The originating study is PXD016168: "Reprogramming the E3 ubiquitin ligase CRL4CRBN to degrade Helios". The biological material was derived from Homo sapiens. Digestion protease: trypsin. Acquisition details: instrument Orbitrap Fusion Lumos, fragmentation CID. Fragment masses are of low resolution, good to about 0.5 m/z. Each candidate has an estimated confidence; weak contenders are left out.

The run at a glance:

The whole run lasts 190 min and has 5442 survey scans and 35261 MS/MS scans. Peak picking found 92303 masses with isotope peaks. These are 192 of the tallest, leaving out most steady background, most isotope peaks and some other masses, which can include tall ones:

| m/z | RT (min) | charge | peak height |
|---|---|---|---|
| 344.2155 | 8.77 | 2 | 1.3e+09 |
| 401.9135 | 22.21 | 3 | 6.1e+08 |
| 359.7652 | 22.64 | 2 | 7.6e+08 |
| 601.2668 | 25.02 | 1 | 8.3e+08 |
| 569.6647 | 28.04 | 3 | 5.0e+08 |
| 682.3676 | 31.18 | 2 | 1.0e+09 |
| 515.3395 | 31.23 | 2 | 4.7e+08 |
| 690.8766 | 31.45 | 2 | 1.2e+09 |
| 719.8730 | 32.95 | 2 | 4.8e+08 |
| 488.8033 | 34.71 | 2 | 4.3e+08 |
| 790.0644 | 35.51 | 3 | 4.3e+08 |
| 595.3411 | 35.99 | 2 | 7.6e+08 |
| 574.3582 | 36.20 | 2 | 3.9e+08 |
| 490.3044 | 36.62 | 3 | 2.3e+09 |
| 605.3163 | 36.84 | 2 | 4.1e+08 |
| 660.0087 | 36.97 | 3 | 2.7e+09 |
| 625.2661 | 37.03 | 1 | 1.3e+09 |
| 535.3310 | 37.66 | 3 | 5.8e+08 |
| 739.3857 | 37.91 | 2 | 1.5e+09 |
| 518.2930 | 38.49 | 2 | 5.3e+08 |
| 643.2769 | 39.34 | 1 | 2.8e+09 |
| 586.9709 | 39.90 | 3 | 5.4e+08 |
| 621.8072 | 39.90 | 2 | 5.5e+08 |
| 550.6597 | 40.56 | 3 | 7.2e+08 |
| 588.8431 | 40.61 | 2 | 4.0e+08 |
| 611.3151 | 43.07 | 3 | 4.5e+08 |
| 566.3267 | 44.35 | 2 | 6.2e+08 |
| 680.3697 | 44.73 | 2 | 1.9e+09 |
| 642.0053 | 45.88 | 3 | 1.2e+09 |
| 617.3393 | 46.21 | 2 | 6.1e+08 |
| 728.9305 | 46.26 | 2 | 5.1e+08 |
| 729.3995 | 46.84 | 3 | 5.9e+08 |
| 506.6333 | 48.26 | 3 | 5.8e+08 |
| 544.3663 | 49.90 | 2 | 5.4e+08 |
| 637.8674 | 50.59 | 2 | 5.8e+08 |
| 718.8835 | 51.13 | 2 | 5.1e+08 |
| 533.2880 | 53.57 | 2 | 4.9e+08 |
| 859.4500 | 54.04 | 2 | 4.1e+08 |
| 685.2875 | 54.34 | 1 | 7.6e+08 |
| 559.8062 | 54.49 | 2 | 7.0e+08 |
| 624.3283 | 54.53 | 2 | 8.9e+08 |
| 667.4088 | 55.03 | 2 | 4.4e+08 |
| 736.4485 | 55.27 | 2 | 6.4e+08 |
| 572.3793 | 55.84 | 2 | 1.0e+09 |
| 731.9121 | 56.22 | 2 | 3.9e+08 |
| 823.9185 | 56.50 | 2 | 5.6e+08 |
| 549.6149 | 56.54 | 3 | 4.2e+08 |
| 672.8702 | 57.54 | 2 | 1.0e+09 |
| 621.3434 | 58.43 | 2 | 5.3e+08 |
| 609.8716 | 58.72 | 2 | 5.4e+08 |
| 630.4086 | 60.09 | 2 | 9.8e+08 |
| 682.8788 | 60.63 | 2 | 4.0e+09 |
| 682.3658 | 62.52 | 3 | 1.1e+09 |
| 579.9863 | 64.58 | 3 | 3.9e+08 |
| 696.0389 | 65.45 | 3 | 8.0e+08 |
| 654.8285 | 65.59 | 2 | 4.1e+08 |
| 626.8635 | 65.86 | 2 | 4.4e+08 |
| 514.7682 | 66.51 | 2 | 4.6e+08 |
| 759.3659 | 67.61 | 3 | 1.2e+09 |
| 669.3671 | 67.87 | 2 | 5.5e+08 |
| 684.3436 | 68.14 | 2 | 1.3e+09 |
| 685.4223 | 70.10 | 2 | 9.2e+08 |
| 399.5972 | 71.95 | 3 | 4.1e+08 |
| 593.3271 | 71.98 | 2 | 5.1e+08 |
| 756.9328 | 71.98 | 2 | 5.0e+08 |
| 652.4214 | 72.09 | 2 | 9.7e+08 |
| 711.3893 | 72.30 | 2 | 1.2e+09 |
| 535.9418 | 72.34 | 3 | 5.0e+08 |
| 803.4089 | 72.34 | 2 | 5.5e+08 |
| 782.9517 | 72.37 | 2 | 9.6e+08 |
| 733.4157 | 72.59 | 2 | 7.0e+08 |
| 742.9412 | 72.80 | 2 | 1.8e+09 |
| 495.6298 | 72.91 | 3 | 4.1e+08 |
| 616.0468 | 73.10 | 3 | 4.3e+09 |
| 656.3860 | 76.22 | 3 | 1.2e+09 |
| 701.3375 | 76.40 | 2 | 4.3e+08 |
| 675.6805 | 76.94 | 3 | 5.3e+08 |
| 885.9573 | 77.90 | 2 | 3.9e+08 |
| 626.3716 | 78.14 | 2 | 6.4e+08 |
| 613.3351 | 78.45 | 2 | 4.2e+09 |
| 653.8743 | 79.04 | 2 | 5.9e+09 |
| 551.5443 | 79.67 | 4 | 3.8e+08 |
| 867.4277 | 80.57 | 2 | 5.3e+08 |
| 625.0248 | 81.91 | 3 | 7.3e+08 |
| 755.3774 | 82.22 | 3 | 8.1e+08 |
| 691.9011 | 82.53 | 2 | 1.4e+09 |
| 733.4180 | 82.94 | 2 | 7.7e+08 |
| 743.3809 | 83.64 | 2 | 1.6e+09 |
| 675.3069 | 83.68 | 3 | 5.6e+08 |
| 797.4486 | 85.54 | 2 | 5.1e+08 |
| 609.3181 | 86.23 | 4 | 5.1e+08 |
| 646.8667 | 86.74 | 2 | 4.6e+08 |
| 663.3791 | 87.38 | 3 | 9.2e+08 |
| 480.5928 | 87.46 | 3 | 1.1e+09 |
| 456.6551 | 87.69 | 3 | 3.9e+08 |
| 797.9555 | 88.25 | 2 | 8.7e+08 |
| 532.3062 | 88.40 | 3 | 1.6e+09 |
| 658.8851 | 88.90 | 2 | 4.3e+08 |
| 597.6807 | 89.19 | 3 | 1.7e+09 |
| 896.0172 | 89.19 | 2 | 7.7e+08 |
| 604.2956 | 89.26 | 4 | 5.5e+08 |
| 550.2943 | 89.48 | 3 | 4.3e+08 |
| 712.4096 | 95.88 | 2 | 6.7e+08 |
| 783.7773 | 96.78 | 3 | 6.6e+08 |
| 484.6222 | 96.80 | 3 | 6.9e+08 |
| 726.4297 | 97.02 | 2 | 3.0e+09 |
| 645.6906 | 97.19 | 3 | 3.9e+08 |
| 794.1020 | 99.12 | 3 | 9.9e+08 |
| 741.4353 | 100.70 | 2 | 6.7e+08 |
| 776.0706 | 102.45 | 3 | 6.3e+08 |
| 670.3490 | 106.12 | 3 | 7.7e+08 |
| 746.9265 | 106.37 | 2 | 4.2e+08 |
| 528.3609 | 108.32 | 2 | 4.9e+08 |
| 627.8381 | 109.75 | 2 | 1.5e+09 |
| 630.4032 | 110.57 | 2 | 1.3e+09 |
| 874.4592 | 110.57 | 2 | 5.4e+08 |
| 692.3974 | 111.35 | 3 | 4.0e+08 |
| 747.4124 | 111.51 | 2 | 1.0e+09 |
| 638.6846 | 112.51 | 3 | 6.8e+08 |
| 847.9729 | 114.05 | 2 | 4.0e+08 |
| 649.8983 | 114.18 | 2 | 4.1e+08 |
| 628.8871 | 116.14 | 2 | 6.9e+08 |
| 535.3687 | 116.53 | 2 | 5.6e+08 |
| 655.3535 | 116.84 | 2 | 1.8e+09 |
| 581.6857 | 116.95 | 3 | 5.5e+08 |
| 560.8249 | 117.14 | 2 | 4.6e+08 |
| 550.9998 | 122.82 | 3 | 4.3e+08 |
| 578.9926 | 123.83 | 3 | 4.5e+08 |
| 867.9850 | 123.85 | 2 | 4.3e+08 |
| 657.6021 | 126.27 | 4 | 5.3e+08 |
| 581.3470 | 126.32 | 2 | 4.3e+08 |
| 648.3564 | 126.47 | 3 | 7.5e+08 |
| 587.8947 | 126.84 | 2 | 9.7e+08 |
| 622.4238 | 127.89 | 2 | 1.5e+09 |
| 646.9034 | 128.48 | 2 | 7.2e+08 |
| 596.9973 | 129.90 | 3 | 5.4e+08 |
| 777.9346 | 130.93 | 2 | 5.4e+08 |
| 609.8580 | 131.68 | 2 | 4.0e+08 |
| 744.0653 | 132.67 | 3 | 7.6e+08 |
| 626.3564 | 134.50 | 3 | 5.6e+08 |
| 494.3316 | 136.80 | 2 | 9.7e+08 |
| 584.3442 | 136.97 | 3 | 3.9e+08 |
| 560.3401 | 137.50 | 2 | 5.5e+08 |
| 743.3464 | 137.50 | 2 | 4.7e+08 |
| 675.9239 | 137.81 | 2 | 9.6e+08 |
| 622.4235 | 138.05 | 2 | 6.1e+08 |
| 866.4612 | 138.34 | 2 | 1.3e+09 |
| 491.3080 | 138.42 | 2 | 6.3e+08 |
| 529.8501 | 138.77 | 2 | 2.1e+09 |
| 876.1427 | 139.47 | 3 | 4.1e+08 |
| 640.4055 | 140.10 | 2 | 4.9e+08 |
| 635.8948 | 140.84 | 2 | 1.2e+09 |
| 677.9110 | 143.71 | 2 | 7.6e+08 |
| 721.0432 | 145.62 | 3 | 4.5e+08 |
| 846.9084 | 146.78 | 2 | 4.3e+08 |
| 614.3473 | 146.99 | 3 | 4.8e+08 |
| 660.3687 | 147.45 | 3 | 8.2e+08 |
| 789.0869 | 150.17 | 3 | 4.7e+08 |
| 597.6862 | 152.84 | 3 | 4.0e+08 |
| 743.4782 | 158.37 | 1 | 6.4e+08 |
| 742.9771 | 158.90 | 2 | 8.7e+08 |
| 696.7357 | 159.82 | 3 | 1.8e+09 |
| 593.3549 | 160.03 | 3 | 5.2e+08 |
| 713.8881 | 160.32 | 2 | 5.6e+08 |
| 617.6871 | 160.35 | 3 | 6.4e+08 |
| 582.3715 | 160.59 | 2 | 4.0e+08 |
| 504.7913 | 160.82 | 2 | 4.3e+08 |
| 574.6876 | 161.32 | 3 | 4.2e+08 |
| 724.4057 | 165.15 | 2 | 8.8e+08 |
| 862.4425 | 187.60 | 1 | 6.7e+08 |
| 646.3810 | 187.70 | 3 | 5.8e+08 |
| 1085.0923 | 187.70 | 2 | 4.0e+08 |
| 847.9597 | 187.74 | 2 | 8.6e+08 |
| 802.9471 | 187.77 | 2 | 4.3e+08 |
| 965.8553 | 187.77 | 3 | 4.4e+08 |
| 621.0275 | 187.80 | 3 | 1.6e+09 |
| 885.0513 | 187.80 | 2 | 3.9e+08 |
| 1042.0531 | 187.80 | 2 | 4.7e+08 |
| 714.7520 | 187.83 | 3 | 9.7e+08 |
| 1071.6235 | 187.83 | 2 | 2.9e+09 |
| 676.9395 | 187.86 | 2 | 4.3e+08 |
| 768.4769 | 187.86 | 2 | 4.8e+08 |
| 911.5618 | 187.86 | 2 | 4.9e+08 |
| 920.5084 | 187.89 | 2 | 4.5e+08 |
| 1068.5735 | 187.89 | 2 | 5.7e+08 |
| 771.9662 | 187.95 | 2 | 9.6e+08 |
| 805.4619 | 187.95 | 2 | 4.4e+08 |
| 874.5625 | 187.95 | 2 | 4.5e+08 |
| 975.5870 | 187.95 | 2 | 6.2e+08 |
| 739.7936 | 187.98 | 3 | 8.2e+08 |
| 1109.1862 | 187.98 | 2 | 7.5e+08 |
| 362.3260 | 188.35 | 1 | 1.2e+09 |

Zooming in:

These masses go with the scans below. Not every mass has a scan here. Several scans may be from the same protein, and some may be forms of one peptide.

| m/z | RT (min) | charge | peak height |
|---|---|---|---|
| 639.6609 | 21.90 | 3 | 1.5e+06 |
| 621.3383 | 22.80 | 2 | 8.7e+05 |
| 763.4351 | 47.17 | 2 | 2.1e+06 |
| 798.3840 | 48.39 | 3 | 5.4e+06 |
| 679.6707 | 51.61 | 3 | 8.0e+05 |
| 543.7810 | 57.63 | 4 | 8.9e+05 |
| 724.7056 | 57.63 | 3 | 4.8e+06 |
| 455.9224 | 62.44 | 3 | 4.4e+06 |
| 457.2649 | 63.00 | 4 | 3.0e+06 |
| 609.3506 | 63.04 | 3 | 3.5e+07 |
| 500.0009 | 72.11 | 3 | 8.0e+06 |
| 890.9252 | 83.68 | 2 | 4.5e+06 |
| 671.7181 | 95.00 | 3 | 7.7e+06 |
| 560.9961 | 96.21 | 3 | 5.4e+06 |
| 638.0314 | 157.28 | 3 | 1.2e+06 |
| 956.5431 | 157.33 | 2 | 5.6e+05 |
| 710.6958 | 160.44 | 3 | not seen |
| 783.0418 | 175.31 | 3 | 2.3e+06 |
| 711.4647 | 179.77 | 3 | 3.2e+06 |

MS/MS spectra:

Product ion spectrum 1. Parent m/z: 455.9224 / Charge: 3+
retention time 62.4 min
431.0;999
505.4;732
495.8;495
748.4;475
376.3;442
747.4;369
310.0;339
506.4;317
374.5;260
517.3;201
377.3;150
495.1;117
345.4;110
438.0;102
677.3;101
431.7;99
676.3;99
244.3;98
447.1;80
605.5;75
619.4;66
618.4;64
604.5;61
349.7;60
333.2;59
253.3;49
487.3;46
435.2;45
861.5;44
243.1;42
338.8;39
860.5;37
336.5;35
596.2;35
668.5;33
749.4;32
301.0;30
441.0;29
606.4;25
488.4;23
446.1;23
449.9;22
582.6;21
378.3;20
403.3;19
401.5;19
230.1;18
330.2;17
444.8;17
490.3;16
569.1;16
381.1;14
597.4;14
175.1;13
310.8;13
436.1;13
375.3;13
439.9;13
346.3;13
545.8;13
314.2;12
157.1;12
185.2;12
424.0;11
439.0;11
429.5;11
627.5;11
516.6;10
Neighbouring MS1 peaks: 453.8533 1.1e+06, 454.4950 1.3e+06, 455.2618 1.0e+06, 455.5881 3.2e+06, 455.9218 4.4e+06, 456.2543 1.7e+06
Candidate: (+229.16)-FEIEIEPIF (45%) or (+229.16)-FEIEIEPLF (45%)
The I/L forms fit the peaks equally well.
Interpreted peaks (top candidate):
b4^2 or y6^2: 374.5
y3: 376.3
b5^2: 431.7
b6^2: 495.8
y4: 505.4
y5: 618.4
b3: 619.4
y6: 747.4
b4: 748.4
b4 M+1: 749.4
y7: 860.5
b5: 861.5

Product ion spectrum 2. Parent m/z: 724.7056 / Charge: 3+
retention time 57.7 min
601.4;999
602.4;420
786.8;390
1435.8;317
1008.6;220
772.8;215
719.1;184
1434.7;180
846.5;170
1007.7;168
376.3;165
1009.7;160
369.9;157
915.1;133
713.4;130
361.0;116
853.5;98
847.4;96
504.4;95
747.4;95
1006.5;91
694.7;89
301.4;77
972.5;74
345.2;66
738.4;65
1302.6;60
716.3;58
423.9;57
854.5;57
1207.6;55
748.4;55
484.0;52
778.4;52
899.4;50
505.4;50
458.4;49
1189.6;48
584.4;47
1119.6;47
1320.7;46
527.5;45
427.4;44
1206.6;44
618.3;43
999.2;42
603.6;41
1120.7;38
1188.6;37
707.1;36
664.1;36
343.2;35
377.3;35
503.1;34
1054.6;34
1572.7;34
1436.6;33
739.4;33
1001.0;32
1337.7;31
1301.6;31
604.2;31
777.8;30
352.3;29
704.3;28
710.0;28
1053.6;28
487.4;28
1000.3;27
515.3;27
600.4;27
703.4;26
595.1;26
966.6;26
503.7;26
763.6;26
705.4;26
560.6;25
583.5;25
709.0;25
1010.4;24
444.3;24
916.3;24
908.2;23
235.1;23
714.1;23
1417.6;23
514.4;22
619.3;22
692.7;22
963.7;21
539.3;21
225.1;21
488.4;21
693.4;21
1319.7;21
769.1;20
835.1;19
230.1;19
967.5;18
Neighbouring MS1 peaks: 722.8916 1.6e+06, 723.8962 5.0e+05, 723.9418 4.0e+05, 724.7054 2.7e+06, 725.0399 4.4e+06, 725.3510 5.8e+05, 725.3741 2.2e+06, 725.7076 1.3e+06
Candidate: (+229.16)-DGSEEVC(+57.02)LSIDHPQK(+229.16) (99%)
Interpreted peaks:
b1: 345.2
y4^2: 369.9
y1: 376.3
y1 M+1: 377.3
y2-17: 487.4
y2: 504.4
y7^2: 527.5
y3-18: 583.5
b4-18: 600.4
y3: 601.4
y3 M+1: 602.4
b4: 618.3
b4 M+1: 619.3
y10^2: 713.4
precursor-18^3: 719.1
b5: 747.4
b5 M+1: 748.4
b12^2: 786.8
b6: 846.5
b6 M+1: 847.4
y5: 853.5
y5 M+1: 854.5
y6: 966.6
y6 M+1: 967.5
b7: 1006.5
y7: 1053.6
b8: 1119.6
b8 M+1: 1120.7
b9-18: 1188.6
b9: 1206.6
b10: 1319.7
b11: 1434.7

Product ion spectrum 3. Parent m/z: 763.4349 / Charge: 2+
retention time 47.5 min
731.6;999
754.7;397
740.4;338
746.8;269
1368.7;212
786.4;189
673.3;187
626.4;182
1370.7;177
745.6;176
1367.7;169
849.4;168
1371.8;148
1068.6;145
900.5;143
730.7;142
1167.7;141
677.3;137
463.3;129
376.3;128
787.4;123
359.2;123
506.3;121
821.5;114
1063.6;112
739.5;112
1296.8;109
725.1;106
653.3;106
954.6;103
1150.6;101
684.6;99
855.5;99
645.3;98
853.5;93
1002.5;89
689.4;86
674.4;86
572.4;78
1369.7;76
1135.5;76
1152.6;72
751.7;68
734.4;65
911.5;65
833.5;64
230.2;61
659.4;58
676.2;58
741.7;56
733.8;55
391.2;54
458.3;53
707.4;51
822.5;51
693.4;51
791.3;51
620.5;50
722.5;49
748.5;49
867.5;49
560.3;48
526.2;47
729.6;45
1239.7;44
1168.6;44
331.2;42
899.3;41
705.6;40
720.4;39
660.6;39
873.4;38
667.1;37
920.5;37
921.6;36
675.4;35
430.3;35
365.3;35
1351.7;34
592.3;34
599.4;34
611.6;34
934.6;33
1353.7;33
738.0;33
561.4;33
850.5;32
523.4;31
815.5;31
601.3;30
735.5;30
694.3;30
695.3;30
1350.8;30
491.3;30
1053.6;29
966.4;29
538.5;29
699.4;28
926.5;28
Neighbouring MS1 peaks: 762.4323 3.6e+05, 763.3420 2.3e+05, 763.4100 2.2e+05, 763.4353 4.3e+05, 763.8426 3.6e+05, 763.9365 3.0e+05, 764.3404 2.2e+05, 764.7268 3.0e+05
Candidate: (+229.16)-EVNSQLYSK(+229.16) (99%)
Interpreted peaks:
a1: 331.2
b1: 359.2
y1: 376.3
a2: 430.3
b2: 458.3
y2: 463.3
b3: 572.4
y3: 626.4
b4: 659.4
y4-17: 722.5
y4: 739.5
precursor-18^2: 754.7
b5: 787.4
y5-18: 849.4
y5: 867.5
b6: 900.5
y6: 954.6
b7: 1063.6
y7: 1068.6
b8: 1150.6
y8: 1167.7
y8 M+1: 1168.6

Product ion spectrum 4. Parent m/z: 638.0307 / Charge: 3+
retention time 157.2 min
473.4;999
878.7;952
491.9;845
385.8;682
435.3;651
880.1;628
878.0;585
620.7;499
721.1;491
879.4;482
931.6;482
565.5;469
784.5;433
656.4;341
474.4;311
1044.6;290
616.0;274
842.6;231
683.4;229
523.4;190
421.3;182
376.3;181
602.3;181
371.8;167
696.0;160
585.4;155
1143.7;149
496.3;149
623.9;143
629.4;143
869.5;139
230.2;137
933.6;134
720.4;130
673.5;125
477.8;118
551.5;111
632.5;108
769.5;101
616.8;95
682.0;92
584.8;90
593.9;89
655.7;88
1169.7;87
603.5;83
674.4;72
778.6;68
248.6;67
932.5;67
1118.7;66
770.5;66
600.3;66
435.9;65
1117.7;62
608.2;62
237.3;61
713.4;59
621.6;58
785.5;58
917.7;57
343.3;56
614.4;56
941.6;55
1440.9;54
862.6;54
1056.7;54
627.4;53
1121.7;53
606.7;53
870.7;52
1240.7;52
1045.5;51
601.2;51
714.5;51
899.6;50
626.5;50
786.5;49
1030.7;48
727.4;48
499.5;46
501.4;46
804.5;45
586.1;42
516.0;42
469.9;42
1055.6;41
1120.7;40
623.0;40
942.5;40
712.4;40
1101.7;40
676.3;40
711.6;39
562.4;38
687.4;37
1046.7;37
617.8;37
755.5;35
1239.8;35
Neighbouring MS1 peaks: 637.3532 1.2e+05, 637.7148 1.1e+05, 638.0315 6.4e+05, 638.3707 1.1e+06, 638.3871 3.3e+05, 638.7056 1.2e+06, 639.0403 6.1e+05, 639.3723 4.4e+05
Candidate: MIAGQVLDINLAAEPK(+229.16) (90%)
Interpreted peaks:
y1: 376.3
y2: 473.4
y2 M+1: 474.4
b5: 501.4
b11^2: 584.8
y3: 602.3
y3 M+1: 603.5
b12^2: 620.7
precursor-18^3: 632.5
y4: 673.5
y4 M+1: 674.4
b7: 713.4
b14^2: 720.4
b9: 941.6
b9 M+1: 942.5
b10: 1055.6
b12: 1239.8

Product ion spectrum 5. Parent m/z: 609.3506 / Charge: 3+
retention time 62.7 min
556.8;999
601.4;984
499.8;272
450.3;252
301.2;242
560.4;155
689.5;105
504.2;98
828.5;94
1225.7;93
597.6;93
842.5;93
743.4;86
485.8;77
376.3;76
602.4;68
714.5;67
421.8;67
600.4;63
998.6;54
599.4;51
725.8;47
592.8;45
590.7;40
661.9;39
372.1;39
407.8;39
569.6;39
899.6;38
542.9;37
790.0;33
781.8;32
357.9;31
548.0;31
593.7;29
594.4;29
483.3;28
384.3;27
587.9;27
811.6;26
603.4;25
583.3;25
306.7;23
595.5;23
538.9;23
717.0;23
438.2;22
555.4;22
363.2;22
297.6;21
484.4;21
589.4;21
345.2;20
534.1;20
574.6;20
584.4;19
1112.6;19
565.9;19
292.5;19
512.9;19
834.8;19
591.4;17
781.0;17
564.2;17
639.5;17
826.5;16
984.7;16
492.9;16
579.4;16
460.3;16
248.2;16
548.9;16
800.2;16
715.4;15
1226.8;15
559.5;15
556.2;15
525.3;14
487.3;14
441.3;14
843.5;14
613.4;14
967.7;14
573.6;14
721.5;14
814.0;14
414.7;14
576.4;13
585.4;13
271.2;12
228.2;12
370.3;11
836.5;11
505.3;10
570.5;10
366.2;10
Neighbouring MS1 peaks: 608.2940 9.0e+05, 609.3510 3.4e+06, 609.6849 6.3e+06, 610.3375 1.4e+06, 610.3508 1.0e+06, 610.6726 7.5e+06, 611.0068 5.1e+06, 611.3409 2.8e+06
Candidate: (+229.16)-AHSSMVGVNLPQK(+229.16) (99%)
Interpreted peaks:
b1: 301.2
b4^2: 306.7
y4^2: 357.9
y1: 376.3
b6^2: 421.8
b2: 438.2
b7^2: 450.3
b8^2: 499.8
y2: 504.2
y2 M+1: 505.3
b9^2: 556.8
b4-18: 594.4
y3: 601.4
y3 M+1: 602.4
b11^2: 661.9
y4: 714.5
y4 M+1: 715.4
b5: 743.4
y5-17: 811.6
y5: 828.5
b6: 842.5
b6 M+1: 843.5
b7: 899.6
b8: 998.6
b10: 1225.7
b10 M+1: 1226.8

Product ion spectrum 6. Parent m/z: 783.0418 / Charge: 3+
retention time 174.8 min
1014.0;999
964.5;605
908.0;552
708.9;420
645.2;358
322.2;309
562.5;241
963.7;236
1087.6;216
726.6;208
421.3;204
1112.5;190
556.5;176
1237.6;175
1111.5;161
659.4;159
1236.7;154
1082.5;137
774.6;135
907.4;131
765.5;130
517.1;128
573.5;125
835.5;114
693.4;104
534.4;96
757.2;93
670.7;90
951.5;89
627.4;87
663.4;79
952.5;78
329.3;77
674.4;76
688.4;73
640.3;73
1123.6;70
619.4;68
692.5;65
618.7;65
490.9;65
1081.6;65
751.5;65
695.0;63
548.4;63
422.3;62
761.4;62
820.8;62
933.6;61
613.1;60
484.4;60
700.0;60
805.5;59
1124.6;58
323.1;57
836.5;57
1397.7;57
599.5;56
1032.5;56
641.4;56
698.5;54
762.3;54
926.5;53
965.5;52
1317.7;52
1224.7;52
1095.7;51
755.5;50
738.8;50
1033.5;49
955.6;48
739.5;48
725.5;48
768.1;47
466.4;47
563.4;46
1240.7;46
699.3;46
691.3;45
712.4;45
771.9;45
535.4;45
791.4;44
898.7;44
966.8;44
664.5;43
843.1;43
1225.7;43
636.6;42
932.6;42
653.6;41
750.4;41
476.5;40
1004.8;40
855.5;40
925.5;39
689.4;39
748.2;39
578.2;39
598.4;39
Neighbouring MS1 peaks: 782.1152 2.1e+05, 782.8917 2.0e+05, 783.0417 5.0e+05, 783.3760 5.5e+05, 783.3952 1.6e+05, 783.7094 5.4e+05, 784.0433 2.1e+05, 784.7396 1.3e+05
Candidate: (+229.16)-VEETFQC(+57.02)IC(+57.02)C(+57.02)QELVFR (99%)
Interpreted peaks:
y2: 322.2
b1: 329.3
y3: 421.3
y3 M+1: 422.3
y4: 534.4
y4 M+1: 535.4
y8^2: 556.5
b7^2: 562.5
y5: 663.4
y5 M+1: 664.5
b4: 688.4
b4 M+1: 689.4
y11^2: 757.2
y6-17: 774.6
y6: 791.4
b5: 835.5
b5 M+1: 836.5
b12^2: 907.4
y7: 951.5
y8: 1111.5
b7: 1123.6
b7 M+1: 1124.6
y9: 1224.7
y9 M+1: 1225.7
b8: 1236.7

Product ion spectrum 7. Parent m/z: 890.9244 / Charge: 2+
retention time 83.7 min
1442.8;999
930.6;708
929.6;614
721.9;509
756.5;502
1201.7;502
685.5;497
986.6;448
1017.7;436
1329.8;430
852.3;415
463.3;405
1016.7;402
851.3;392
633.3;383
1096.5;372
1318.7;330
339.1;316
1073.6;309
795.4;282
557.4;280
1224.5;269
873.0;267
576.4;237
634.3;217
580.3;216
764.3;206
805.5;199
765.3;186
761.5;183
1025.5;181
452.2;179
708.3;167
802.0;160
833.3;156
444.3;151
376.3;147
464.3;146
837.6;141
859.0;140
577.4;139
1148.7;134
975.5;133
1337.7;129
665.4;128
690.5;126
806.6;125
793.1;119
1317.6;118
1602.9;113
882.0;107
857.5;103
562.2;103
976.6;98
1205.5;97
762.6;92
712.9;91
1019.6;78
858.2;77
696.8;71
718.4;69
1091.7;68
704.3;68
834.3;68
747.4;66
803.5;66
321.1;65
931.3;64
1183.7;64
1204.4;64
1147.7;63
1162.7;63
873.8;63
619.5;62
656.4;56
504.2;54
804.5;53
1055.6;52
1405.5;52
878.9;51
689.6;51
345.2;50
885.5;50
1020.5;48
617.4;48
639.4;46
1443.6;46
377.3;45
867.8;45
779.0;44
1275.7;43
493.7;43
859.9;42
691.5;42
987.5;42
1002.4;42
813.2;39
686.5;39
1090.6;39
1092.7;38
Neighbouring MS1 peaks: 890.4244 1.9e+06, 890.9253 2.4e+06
Candidate: (+229.16)-DVLQAETSQQLC(+57.02)C(+57.02) (99%)
Interpreted peaks:
y2-18: 321.1
y2: 339.1
b1: 345.2
b2: 444.3
y3: 452.2
b3: 557.4
y4-18: 562.2
y4: 580.3
b4: 685.5
b4 M+1: 686.5
y5: 708.3
b5: 756.5
y6: 795.4
a6: 857.5
precursor-18^2: 882.0
b6: 885.5
b7: 986.6
b7 M+1: 987.5
y8: 1025.5
b8-18: 1055.6
b8: 1073.6
y9: 1096.5
b9-18: 1183.7
b9: 1201.7
y10: 1224.5
b10: 1329.8
y11: 1337.7
b11: 1442.8
b12: 1602.9

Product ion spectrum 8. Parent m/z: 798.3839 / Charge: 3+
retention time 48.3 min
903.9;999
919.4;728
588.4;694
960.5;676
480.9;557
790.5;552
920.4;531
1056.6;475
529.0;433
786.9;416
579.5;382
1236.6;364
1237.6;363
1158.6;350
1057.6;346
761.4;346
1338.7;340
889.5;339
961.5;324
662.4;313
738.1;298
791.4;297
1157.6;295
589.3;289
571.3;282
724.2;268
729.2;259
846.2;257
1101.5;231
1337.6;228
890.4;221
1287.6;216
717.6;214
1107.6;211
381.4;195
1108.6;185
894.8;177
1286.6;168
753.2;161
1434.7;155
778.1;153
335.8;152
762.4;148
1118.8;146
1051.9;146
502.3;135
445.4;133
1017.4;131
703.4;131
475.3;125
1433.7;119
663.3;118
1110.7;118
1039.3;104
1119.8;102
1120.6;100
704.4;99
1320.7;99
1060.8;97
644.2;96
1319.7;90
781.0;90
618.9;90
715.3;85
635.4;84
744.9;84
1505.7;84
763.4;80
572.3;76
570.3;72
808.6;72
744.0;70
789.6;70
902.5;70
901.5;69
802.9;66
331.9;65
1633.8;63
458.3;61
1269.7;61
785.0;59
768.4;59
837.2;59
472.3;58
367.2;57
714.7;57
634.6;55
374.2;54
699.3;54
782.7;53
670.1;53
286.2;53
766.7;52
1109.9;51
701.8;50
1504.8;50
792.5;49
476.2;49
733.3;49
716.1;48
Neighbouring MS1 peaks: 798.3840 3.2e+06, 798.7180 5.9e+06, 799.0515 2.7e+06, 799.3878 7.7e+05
Candidate: (+229.16)-SGQC(+57.02)VQAFETHESDINSVR (99%)
Interpreted peaks:
b2: 374.2
b6^2: 445.4
y4-17: 458.3
y4: 475.3
y4 M+1: 476.2
b7^2: 480.9
b3: 502.3
y9^2: 529.0
y10^2: 579.5
y5: 588.4
y5 M+1: 589.3
b9^2: 618.9
y11^2: 644.2
b4: 662.4
b4 M+1: 663.3
y6: 703.4
y12^2: 717.6
b11^2: 738.1
y13-18^2: 744.0
y13^2: 753.2
b5: 761.4
b5 M+1: 762.4
y7: 790.5
y7 M+1: 791.4
b12^2: 802.9
b13^2: 846.2
b6: 889.5
b6 M+1: 890.4
y8-18: 901.5
y8-17: 902.5
b14^2: 903.9
y8: 919.4
y8 M+1: 920.4
b7: 960.5
b7 M+1: 961.5
b16^2: 1017.4
y18^2: 1039.3
y9: 1056.6
y9 M+1: 1057.6
b17^2: 1060.8
b18-17^2 or b18-18^2: 1101.5
b8: 1107.6
b8 M+1: 1108.6
y10: 1157.6
b9: 1236.6
y11-17: 1269.7
y11: 1286.6
b10-17: 1320.7
b10: 1337.6
y12: 1433.7
y13: 1504.8

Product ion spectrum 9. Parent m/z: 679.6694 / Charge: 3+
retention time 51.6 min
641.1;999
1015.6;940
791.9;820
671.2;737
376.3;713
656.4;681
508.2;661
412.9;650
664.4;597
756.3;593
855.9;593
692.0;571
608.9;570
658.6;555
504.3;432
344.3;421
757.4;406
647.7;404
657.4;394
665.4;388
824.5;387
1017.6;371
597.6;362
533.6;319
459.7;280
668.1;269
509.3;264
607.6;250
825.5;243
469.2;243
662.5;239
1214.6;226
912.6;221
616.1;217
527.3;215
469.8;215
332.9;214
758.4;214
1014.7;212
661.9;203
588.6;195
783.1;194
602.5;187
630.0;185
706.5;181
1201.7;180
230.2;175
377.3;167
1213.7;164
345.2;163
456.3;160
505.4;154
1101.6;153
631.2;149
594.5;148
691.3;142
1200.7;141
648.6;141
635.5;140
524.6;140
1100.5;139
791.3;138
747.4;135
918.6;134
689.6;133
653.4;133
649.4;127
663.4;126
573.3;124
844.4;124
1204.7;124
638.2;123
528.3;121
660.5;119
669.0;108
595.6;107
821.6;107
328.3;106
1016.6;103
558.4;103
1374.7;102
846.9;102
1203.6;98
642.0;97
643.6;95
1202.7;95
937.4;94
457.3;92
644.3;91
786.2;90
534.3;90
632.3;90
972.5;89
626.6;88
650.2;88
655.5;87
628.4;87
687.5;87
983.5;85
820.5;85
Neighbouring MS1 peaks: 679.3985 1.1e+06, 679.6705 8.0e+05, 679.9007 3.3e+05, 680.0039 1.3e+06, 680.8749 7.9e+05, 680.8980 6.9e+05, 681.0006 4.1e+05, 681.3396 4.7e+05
Candidate: DVLQAETSQQLC(+57.02)C(+57.02)QK(+229.16) (99%)
Interpreted peaks:
b3: 328.3
y3^2: 332.9
y1: 376.3
y1 M+1: 377.3
y4^2: 412.9
b4: 456.3
y2: 504.3
y2 M+1: 505.4
b5: 527.3
y6^2: 533.6
y7^2: 597.6
b11^2: 607.6
a6: 628.4
y8^2: 641.1
b6: 656.4
y3: 664.4
b12^2: 687.5
y9^2: 691.3
y10^2: 756.3
y11^2: 791.3
y4: 824.5
y4 M+1: 825.5
b8: 844.4
y12^2: 855.9
y5: 937.4
b9: 972.5
b10: 1100.5
b11: 1213.7

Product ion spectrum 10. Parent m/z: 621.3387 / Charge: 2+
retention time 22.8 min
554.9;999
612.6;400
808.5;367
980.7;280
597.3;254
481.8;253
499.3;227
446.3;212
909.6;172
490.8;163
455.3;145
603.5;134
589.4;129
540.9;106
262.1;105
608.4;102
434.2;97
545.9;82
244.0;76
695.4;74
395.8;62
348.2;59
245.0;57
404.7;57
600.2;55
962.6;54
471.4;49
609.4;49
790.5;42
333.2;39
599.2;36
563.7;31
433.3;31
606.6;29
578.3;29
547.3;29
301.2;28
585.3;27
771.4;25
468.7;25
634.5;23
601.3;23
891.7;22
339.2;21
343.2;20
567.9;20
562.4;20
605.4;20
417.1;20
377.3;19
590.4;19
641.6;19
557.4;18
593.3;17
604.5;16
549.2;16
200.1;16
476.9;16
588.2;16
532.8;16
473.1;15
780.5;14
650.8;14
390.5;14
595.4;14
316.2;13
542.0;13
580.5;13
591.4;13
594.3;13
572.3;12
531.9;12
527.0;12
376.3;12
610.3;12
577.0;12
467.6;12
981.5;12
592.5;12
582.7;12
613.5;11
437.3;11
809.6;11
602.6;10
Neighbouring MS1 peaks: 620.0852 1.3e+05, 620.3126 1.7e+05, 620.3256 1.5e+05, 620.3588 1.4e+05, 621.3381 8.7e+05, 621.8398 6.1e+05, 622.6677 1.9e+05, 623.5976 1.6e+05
Candidate: (+229.16)-IQHSITAQD (99%)
Interpreted peaks:
y2-18: 244.0
y2: 262.1
y3: 333.2
b1: 343.2
y4: 434.2
b6^2: 455.3
b2: 471.4
b7^2: 490.8
y5: 547.3
b8^2: 554.9
b3: 608.4
b3 M+1: 609.4
precursor-18^2: 612.6
b4: 695.4
y7: 771.4
b5-18: 790.5
b5: 808.5
b5 M+1: 809.6
b6: 909.6
b7-18: 962.6
b7: 980.7
b7 M+1: 981.5

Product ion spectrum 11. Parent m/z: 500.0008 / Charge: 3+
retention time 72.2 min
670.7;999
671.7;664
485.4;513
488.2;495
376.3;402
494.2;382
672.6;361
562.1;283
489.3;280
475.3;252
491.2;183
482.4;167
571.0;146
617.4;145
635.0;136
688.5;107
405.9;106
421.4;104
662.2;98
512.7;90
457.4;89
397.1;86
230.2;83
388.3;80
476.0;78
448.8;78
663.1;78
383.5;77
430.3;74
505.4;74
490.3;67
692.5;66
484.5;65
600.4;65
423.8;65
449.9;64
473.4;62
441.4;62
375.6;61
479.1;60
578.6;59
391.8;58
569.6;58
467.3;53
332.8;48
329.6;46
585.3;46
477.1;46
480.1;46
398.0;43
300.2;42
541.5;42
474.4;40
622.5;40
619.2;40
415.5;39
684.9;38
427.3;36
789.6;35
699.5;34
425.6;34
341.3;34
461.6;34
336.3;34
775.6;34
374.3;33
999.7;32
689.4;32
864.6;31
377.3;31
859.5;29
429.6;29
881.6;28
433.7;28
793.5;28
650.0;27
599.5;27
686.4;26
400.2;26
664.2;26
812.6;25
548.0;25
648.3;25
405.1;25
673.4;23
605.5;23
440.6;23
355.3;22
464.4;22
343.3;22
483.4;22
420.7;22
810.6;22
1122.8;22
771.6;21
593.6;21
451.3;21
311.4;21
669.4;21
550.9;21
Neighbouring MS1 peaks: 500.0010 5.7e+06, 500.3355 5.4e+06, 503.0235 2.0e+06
Candidate: (+229.16)-LRPITAQLK(+229.16) (99%)
Interpreted peaks:
b1: 343.3
y1: 376.3
y1 M+1: 377.3
b5^2: 405.9
b2-17: 482.4
b2-17 M+1: 483.4
y7-18^2: 491.2
precursor-18^3: 494.2
b8^2: 562.1
y3: 617.4
y4: 688.5
y4 M+1: 689.4
y5: 789.6
b5: 810.6
b6: 881.6
y7: 999.7
b8: 1122.8

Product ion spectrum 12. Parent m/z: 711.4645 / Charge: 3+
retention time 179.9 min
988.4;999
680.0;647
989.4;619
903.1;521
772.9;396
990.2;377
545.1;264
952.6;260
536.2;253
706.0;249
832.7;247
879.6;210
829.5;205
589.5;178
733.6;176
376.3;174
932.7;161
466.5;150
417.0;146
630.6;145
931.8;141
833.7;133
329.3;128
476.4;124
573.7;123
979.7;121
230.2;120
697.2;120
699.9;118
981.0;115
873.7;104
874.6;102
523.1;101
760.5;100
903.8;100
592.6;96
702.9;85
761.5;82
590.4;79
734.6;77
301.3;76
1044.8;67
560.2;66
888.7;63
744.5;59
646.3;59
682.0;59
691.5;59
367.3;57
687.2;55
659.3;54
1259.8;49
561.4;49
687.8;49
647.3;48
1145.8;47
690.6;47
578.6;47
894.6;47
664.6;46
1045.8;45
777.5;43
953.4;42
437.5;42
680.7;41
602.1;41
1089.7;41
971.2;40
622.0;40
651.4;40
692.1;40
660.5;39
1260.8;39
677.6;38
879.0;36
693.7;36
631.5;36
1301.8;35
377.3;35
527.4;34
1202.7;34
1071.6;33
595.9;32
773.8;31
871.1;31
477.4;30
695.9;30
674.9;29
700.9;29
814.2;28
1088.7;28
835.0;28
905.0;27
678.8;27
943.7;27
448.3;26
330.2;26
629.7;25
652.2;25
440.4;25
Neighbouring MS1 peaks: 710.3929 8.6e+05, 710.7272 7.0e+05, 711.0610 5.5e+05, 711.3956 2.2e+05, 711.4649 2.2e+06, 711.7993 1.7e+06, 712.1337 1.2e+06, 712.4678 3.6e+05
Candidate: (+229.16)-VFIGNLNTLVVK(+229.16)K(+229.16) (99%)
Interpreted peaks:
a1: 301.3
b1: 329.3
y1: 376.3
y1 M+1: 377.3
y3^2: 417.0
y4^2: 466.5
b2: 476.4
b2 M+1: 477.4
y5^2: 523.1
b8^2: 545.1
a3: 561.4
y6^2: 573.7
b3: 589.5
b3 M+1: 590.4
b9-18^2: 592.6
y7^2: 630.6
y8^2: 687.2
y2: 733.6
y2 M+1: 734.6
b5: 760.5
y10^2: 772.9
y11^2: 829.5
y3: 832.7
y3 M+1: 833.7
b6: 873.7
y12^2: 903.1
y4: 931.8
y5: 1044.8
y5 M+1: 1045.8
b8: 1088.7
y6: 1145.8

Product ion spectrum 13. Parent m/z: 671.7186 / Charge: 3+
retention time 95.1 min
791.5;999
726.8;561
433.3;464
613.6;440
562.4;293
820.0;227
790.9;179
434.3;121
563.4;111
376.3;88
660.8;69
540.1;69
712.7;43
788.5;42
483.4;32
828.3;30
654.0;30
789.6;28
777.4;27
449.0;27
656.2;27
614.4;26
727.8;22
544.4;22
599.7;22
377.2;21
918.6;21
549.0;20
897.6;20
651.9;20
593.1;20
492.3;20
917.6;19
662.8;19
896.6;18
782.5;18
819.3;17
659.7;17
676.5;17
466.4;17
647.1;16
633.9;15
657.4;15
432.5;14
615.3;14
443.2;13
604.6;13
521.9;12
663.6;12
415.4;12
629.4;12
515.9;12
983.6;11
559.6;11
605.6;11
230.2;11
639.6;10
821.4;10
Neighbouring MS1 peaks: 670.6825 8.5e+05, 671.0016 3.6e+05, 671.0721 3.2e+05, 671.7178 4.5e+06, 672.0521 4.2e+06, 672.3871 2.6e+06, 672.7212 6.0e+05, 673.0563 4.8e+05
Candidate: (+229.16)-HVSTGGGASLELLEGK(+229.16) (99%)
Interpreted peaks:
y1: 376.3
y1 M+1: 377.2
y2: 433.3
y2 M+1: 434.3
b8^2: 449.0
b9-18^2: 483.4
y3-18: 544.4
b10^2: 549.0
y3: 562.4
y3 M+1: 563.4
b11^2: 613.6
y10-18^2: 614.4
y11^2: 651.9
b12-18^2: 660.8
b13^2: 726.8
y5: 788.5
y5 M+1: 789.6
b14^2: 790.9
b9: 983.6

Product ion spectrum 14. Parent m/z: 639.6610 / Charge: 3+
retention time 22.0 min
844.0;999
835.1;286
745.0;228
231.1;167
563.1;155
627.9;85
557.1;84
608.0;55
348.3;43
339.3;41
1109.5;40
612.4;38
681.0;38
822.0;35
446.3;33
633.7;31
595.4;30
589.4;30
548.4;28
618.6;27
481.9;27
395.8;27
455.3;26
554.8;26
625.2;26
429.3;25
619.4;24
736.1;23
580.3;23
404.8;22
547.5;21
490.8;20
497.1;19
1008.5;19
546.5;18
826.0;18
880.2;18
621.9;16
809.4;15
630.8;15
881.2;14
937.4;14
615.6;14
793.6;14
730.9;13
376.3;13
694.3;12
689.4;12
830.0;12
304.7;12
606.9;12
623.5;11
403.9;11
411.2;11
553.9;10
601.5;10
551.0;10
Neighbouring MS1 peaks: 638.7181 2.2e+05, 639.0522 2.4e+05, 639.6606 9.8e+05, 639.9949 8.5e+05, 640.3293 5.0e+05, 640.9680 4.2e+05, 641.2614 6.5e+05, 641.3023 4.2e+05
Against scan 10, the neutral mass is about 675.30 Da heavier. The peaks in common include scan 10's b6^2 and b8^2. Shifted by that mass: scan 10's y4 to 1109.5 (y10 here).
Candidate: (+229.16)-IQHSITAQDHQPTPD (99%)
Interpreted peaks:
y2: 231.1
y4: 429.3
b6^2: 455.3
b8^2: 554.8
y5: 557.1
b13^3: 563.1
a3: 580.3
precursor-18^3: 633.7
b10^2: 681.0
b11^2: 745.0
b13-18^2: 835.1
b13^2: 844.0
y10: 1109.5

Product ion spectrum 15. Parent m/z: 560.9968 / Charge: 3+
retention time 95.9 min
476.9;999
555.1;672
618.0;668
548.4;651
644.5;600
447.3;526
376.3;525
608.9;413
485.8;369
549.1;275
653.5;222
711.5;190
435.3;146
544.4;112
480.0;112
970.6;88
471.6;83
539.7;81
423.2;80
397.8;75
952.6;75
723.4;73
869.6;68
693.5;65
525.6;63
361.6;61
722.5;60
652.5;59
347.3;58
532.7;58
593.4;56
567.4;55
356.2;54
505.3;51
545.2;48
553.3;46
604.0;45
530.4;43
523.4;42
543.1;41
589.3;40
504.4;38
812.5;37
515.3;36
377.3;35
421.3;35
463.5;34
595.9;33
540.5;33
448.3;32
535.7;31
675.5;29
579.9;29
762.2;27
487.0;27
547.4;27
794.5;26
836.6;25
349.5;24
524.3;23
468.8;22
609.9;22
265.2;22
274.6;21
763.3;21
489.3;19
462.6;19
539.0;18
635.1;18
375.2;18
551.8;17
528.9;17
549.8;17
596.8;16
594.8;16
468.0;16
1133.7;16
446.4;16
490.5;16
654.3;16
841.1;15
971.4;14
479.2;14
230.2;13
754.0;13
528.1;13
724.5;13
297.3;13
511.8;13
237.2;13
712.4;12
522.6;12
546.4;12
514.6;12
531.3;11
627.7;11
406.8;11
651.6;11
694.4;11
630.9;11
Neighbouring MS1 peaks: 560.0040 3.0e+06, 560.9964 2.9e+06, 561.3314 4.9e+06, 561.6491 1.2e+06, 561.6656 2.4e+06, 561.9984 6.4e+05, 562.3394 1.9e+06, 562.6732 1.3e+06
Candidate: (+229.16)-HLIEFTYTAK(+229.16) (99%)
Interpreted peaks:
y1: 376.3
y1 M+1: 377.3
b5^2: 435.3
y2: 447.3
y2 M+1: 448.3
y6-18^2: 471.6
b6-18^2: 476.9
y6^2: 480.0
b6^2: 485.8
y3-18: 530.4
y3-18 M+1: 531.3
y3: 548.4
precursor-18^3: 555.1
b7^2: 567.4
b3: 593.4
b8-18^2: 608.9
b8^2: 618.0
b9-18^2: 644.5
b9^2: 653.5
y4-18: 693.5
y4-18 M+1: 694.4
y4: 711.5
y4 M+1: 712.4
b4: 722.5
y5: 812.5
b5: 869.6
b6: 970.6

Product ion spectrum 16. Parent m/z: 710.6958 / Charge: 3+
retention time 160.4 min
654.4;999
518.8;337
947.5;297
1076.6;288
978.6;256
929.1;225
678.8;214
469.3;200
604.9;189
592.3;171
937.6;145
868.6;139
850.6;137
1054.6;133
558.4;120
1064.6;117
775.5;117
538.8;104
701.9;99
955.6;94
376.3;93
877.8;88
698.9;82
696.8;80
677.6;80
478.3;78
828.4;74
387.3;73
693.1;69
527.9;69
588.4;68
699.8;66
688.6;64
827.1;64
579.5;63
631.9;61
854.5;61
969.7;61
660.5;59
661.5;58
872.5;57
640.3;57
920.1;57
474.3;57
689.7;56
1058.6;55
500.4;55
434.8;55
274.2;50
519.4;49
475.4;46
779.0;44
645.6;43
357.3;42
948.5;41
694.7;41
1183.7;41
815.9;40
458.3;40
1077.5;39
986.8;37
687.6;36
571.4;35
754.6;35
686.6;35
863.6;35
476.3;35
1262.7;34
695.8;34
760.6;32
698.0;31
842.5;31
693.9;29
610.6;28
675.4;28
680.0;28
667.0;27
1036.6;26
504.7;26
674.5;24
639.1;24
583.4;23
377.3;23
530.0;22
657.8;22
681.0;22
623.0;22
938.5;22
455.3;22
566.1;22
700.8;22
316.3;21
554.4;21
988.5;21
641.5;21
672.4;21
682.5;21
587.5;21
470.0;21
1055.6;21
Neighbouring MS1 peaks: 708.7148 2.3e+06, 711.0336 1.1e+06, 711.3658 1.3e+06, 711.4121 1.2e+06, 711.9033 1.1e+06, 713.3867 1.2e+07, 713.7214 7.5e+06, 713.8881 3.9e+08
Candidate: (+229.16)-SLQFYSVEN(+0.98)GDC(+57.02)LLVR (90%)
Interpreted peaks:
y2: 274.2
y3: 387.3
y8^2: 474.3
y4: 500.4
y9^2: 538.8
b3: 558.4
y10^2: 588.4
b8^2: 592.3
y11^2: 631.9
y5: 660.5
b10^2: 678.8
y6: 775.5
b5-18: 850.6
b5: 868.6
b14^2: 929.1
b6-18: 937.6
b6-18 M+1: 938.5
y8: 947.5
y8 M+1: 948.5
b6: 955.6
b15^2: 978.6
b7-18: 1036.6
b7: 1054.6
b7 M+1: 1055.6
y9: 1076.6
y9 M+1: 1077.5
b8: 1183.7
y11: 1262.7

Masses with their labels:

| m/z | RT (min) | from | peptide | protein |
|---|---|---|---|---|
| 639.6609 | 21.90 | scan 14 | (+229.16)-IQHSITAQDHQPTPD | NUTF2 |
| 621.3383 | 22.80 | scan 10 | (+229.16)-IQHSITAQD | NUTF2 |
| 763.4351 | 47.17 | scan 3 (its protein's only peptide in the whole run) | (+229.16)-EVNSQLYSK(+229.16) | ATP9B (rests on one peptide) |
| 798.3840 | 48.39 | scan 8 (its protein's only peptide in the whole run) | (+229.16)-SGQC(+57.02)VQAFETHESDINSVR | GNB5 (rests on one peptide) |
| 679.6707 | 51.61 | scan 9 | DVLQAETSQQLC(+57.02)C(+57.02)QK(+229.16) | SNX6 |
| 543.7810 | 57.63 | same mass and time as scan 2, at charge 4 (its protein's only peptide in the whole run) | (+229.16)-DGSEEVC(+57.02)LSIDHPQK(+229.16) | MCM10 (rests on one peptide) |
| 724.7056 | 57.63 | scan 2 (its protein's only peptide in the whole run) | (+229.16)-DGSEEVC(+57.02)LSIDHPQK(+229.16) | MCM10 (rests on one peptide) |
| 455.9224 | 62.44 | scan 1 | (+229.16)-FEIEIEPIF (I or L uncertain) | DOCK7 (or a close relative) |
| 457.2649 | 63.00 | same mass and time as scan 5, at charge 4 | (+229.16)-AHSSMVGVNLPQK(+229.16) | PGK1 |
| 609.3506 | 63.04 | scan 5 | (+229.16)-AHSSMVGVNLPQK(+229.16) | PGK1 |
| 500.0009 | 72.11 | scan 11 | (+229.16)-LRPITAQLK(+229.16) | DOCK7 |
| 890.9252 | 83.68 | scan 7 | (+229.16)-DVLQAETSQQLC(+57.02)C(+57.02) | SNX6 |
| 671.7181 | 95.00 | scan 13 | (+229.16)-HVSTGGGASLELLEGK(+229.16) | PGK1 (or a close relative) |
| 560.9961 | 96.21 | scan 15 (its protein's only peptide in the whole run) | (+229.16)-HLIEFTYTAK(+229.16) | ZNF131 (rests on one peptide) |
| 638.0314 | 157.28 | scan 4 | MIAGQVLDINLAAEPK(+229.16) | HNRNPC |
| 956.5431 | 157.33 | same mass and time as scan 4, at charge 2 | MIAGQVLDINLAAEPK(+229.16) | HNRNPC |
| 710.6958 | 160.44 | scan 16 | (+229.16)-SLQFYSVEN(+0.98)GDC(+57.02)LLVR | TBCE |
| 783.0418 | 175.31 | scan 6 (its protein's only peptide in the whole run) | (+229.16)-VEETFQC(+57.02)IC(+57.02)C(+57.02)QELVFR | UHRF1 (rests on one peptide) |
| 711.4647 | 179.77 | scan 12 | (+229.16)-VFIGNLNTLVVK(+229.16)K(+229.16) | HNRNPC (or a close relative) |

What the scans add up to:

- Scans 1 and 11: 2 peptides of Dedicator of cytokinesis protein 7 (DOCK7, Q96N67). These scans cover residues 274-282 and 502-510 of its 2140 residues. 1 of the peptides could also come from a close relative.
- Scans 4 and 12: 2 peptides of Heterogeneous nuclear ribonucleoproteins C1/C2 (HNRNPC, P07910). These scans cover residues 18-30 and 74-89 of its 306 residues. 1 of the peptides could also come from a close relative.
- Scans 5 and 13: 2 peptides of Phosphoglycerate kinase 1 (PGK1, P00558). These scans cover residues 172-184 and 391-406 of its 417 residues. 1 of the peptides could also come from a close relative.
- Scans 7 and 9: 2 peptides of Sorting nexin-6 (SNX6, Q9UNH7). These scans cover residues 336-350 of its 406 residues.
- Scans 10 and 14: 2 peptides of Nuclear transport factor 2 (NUTF2, P61970). These scans cover residues 64-78 of its 127 residues.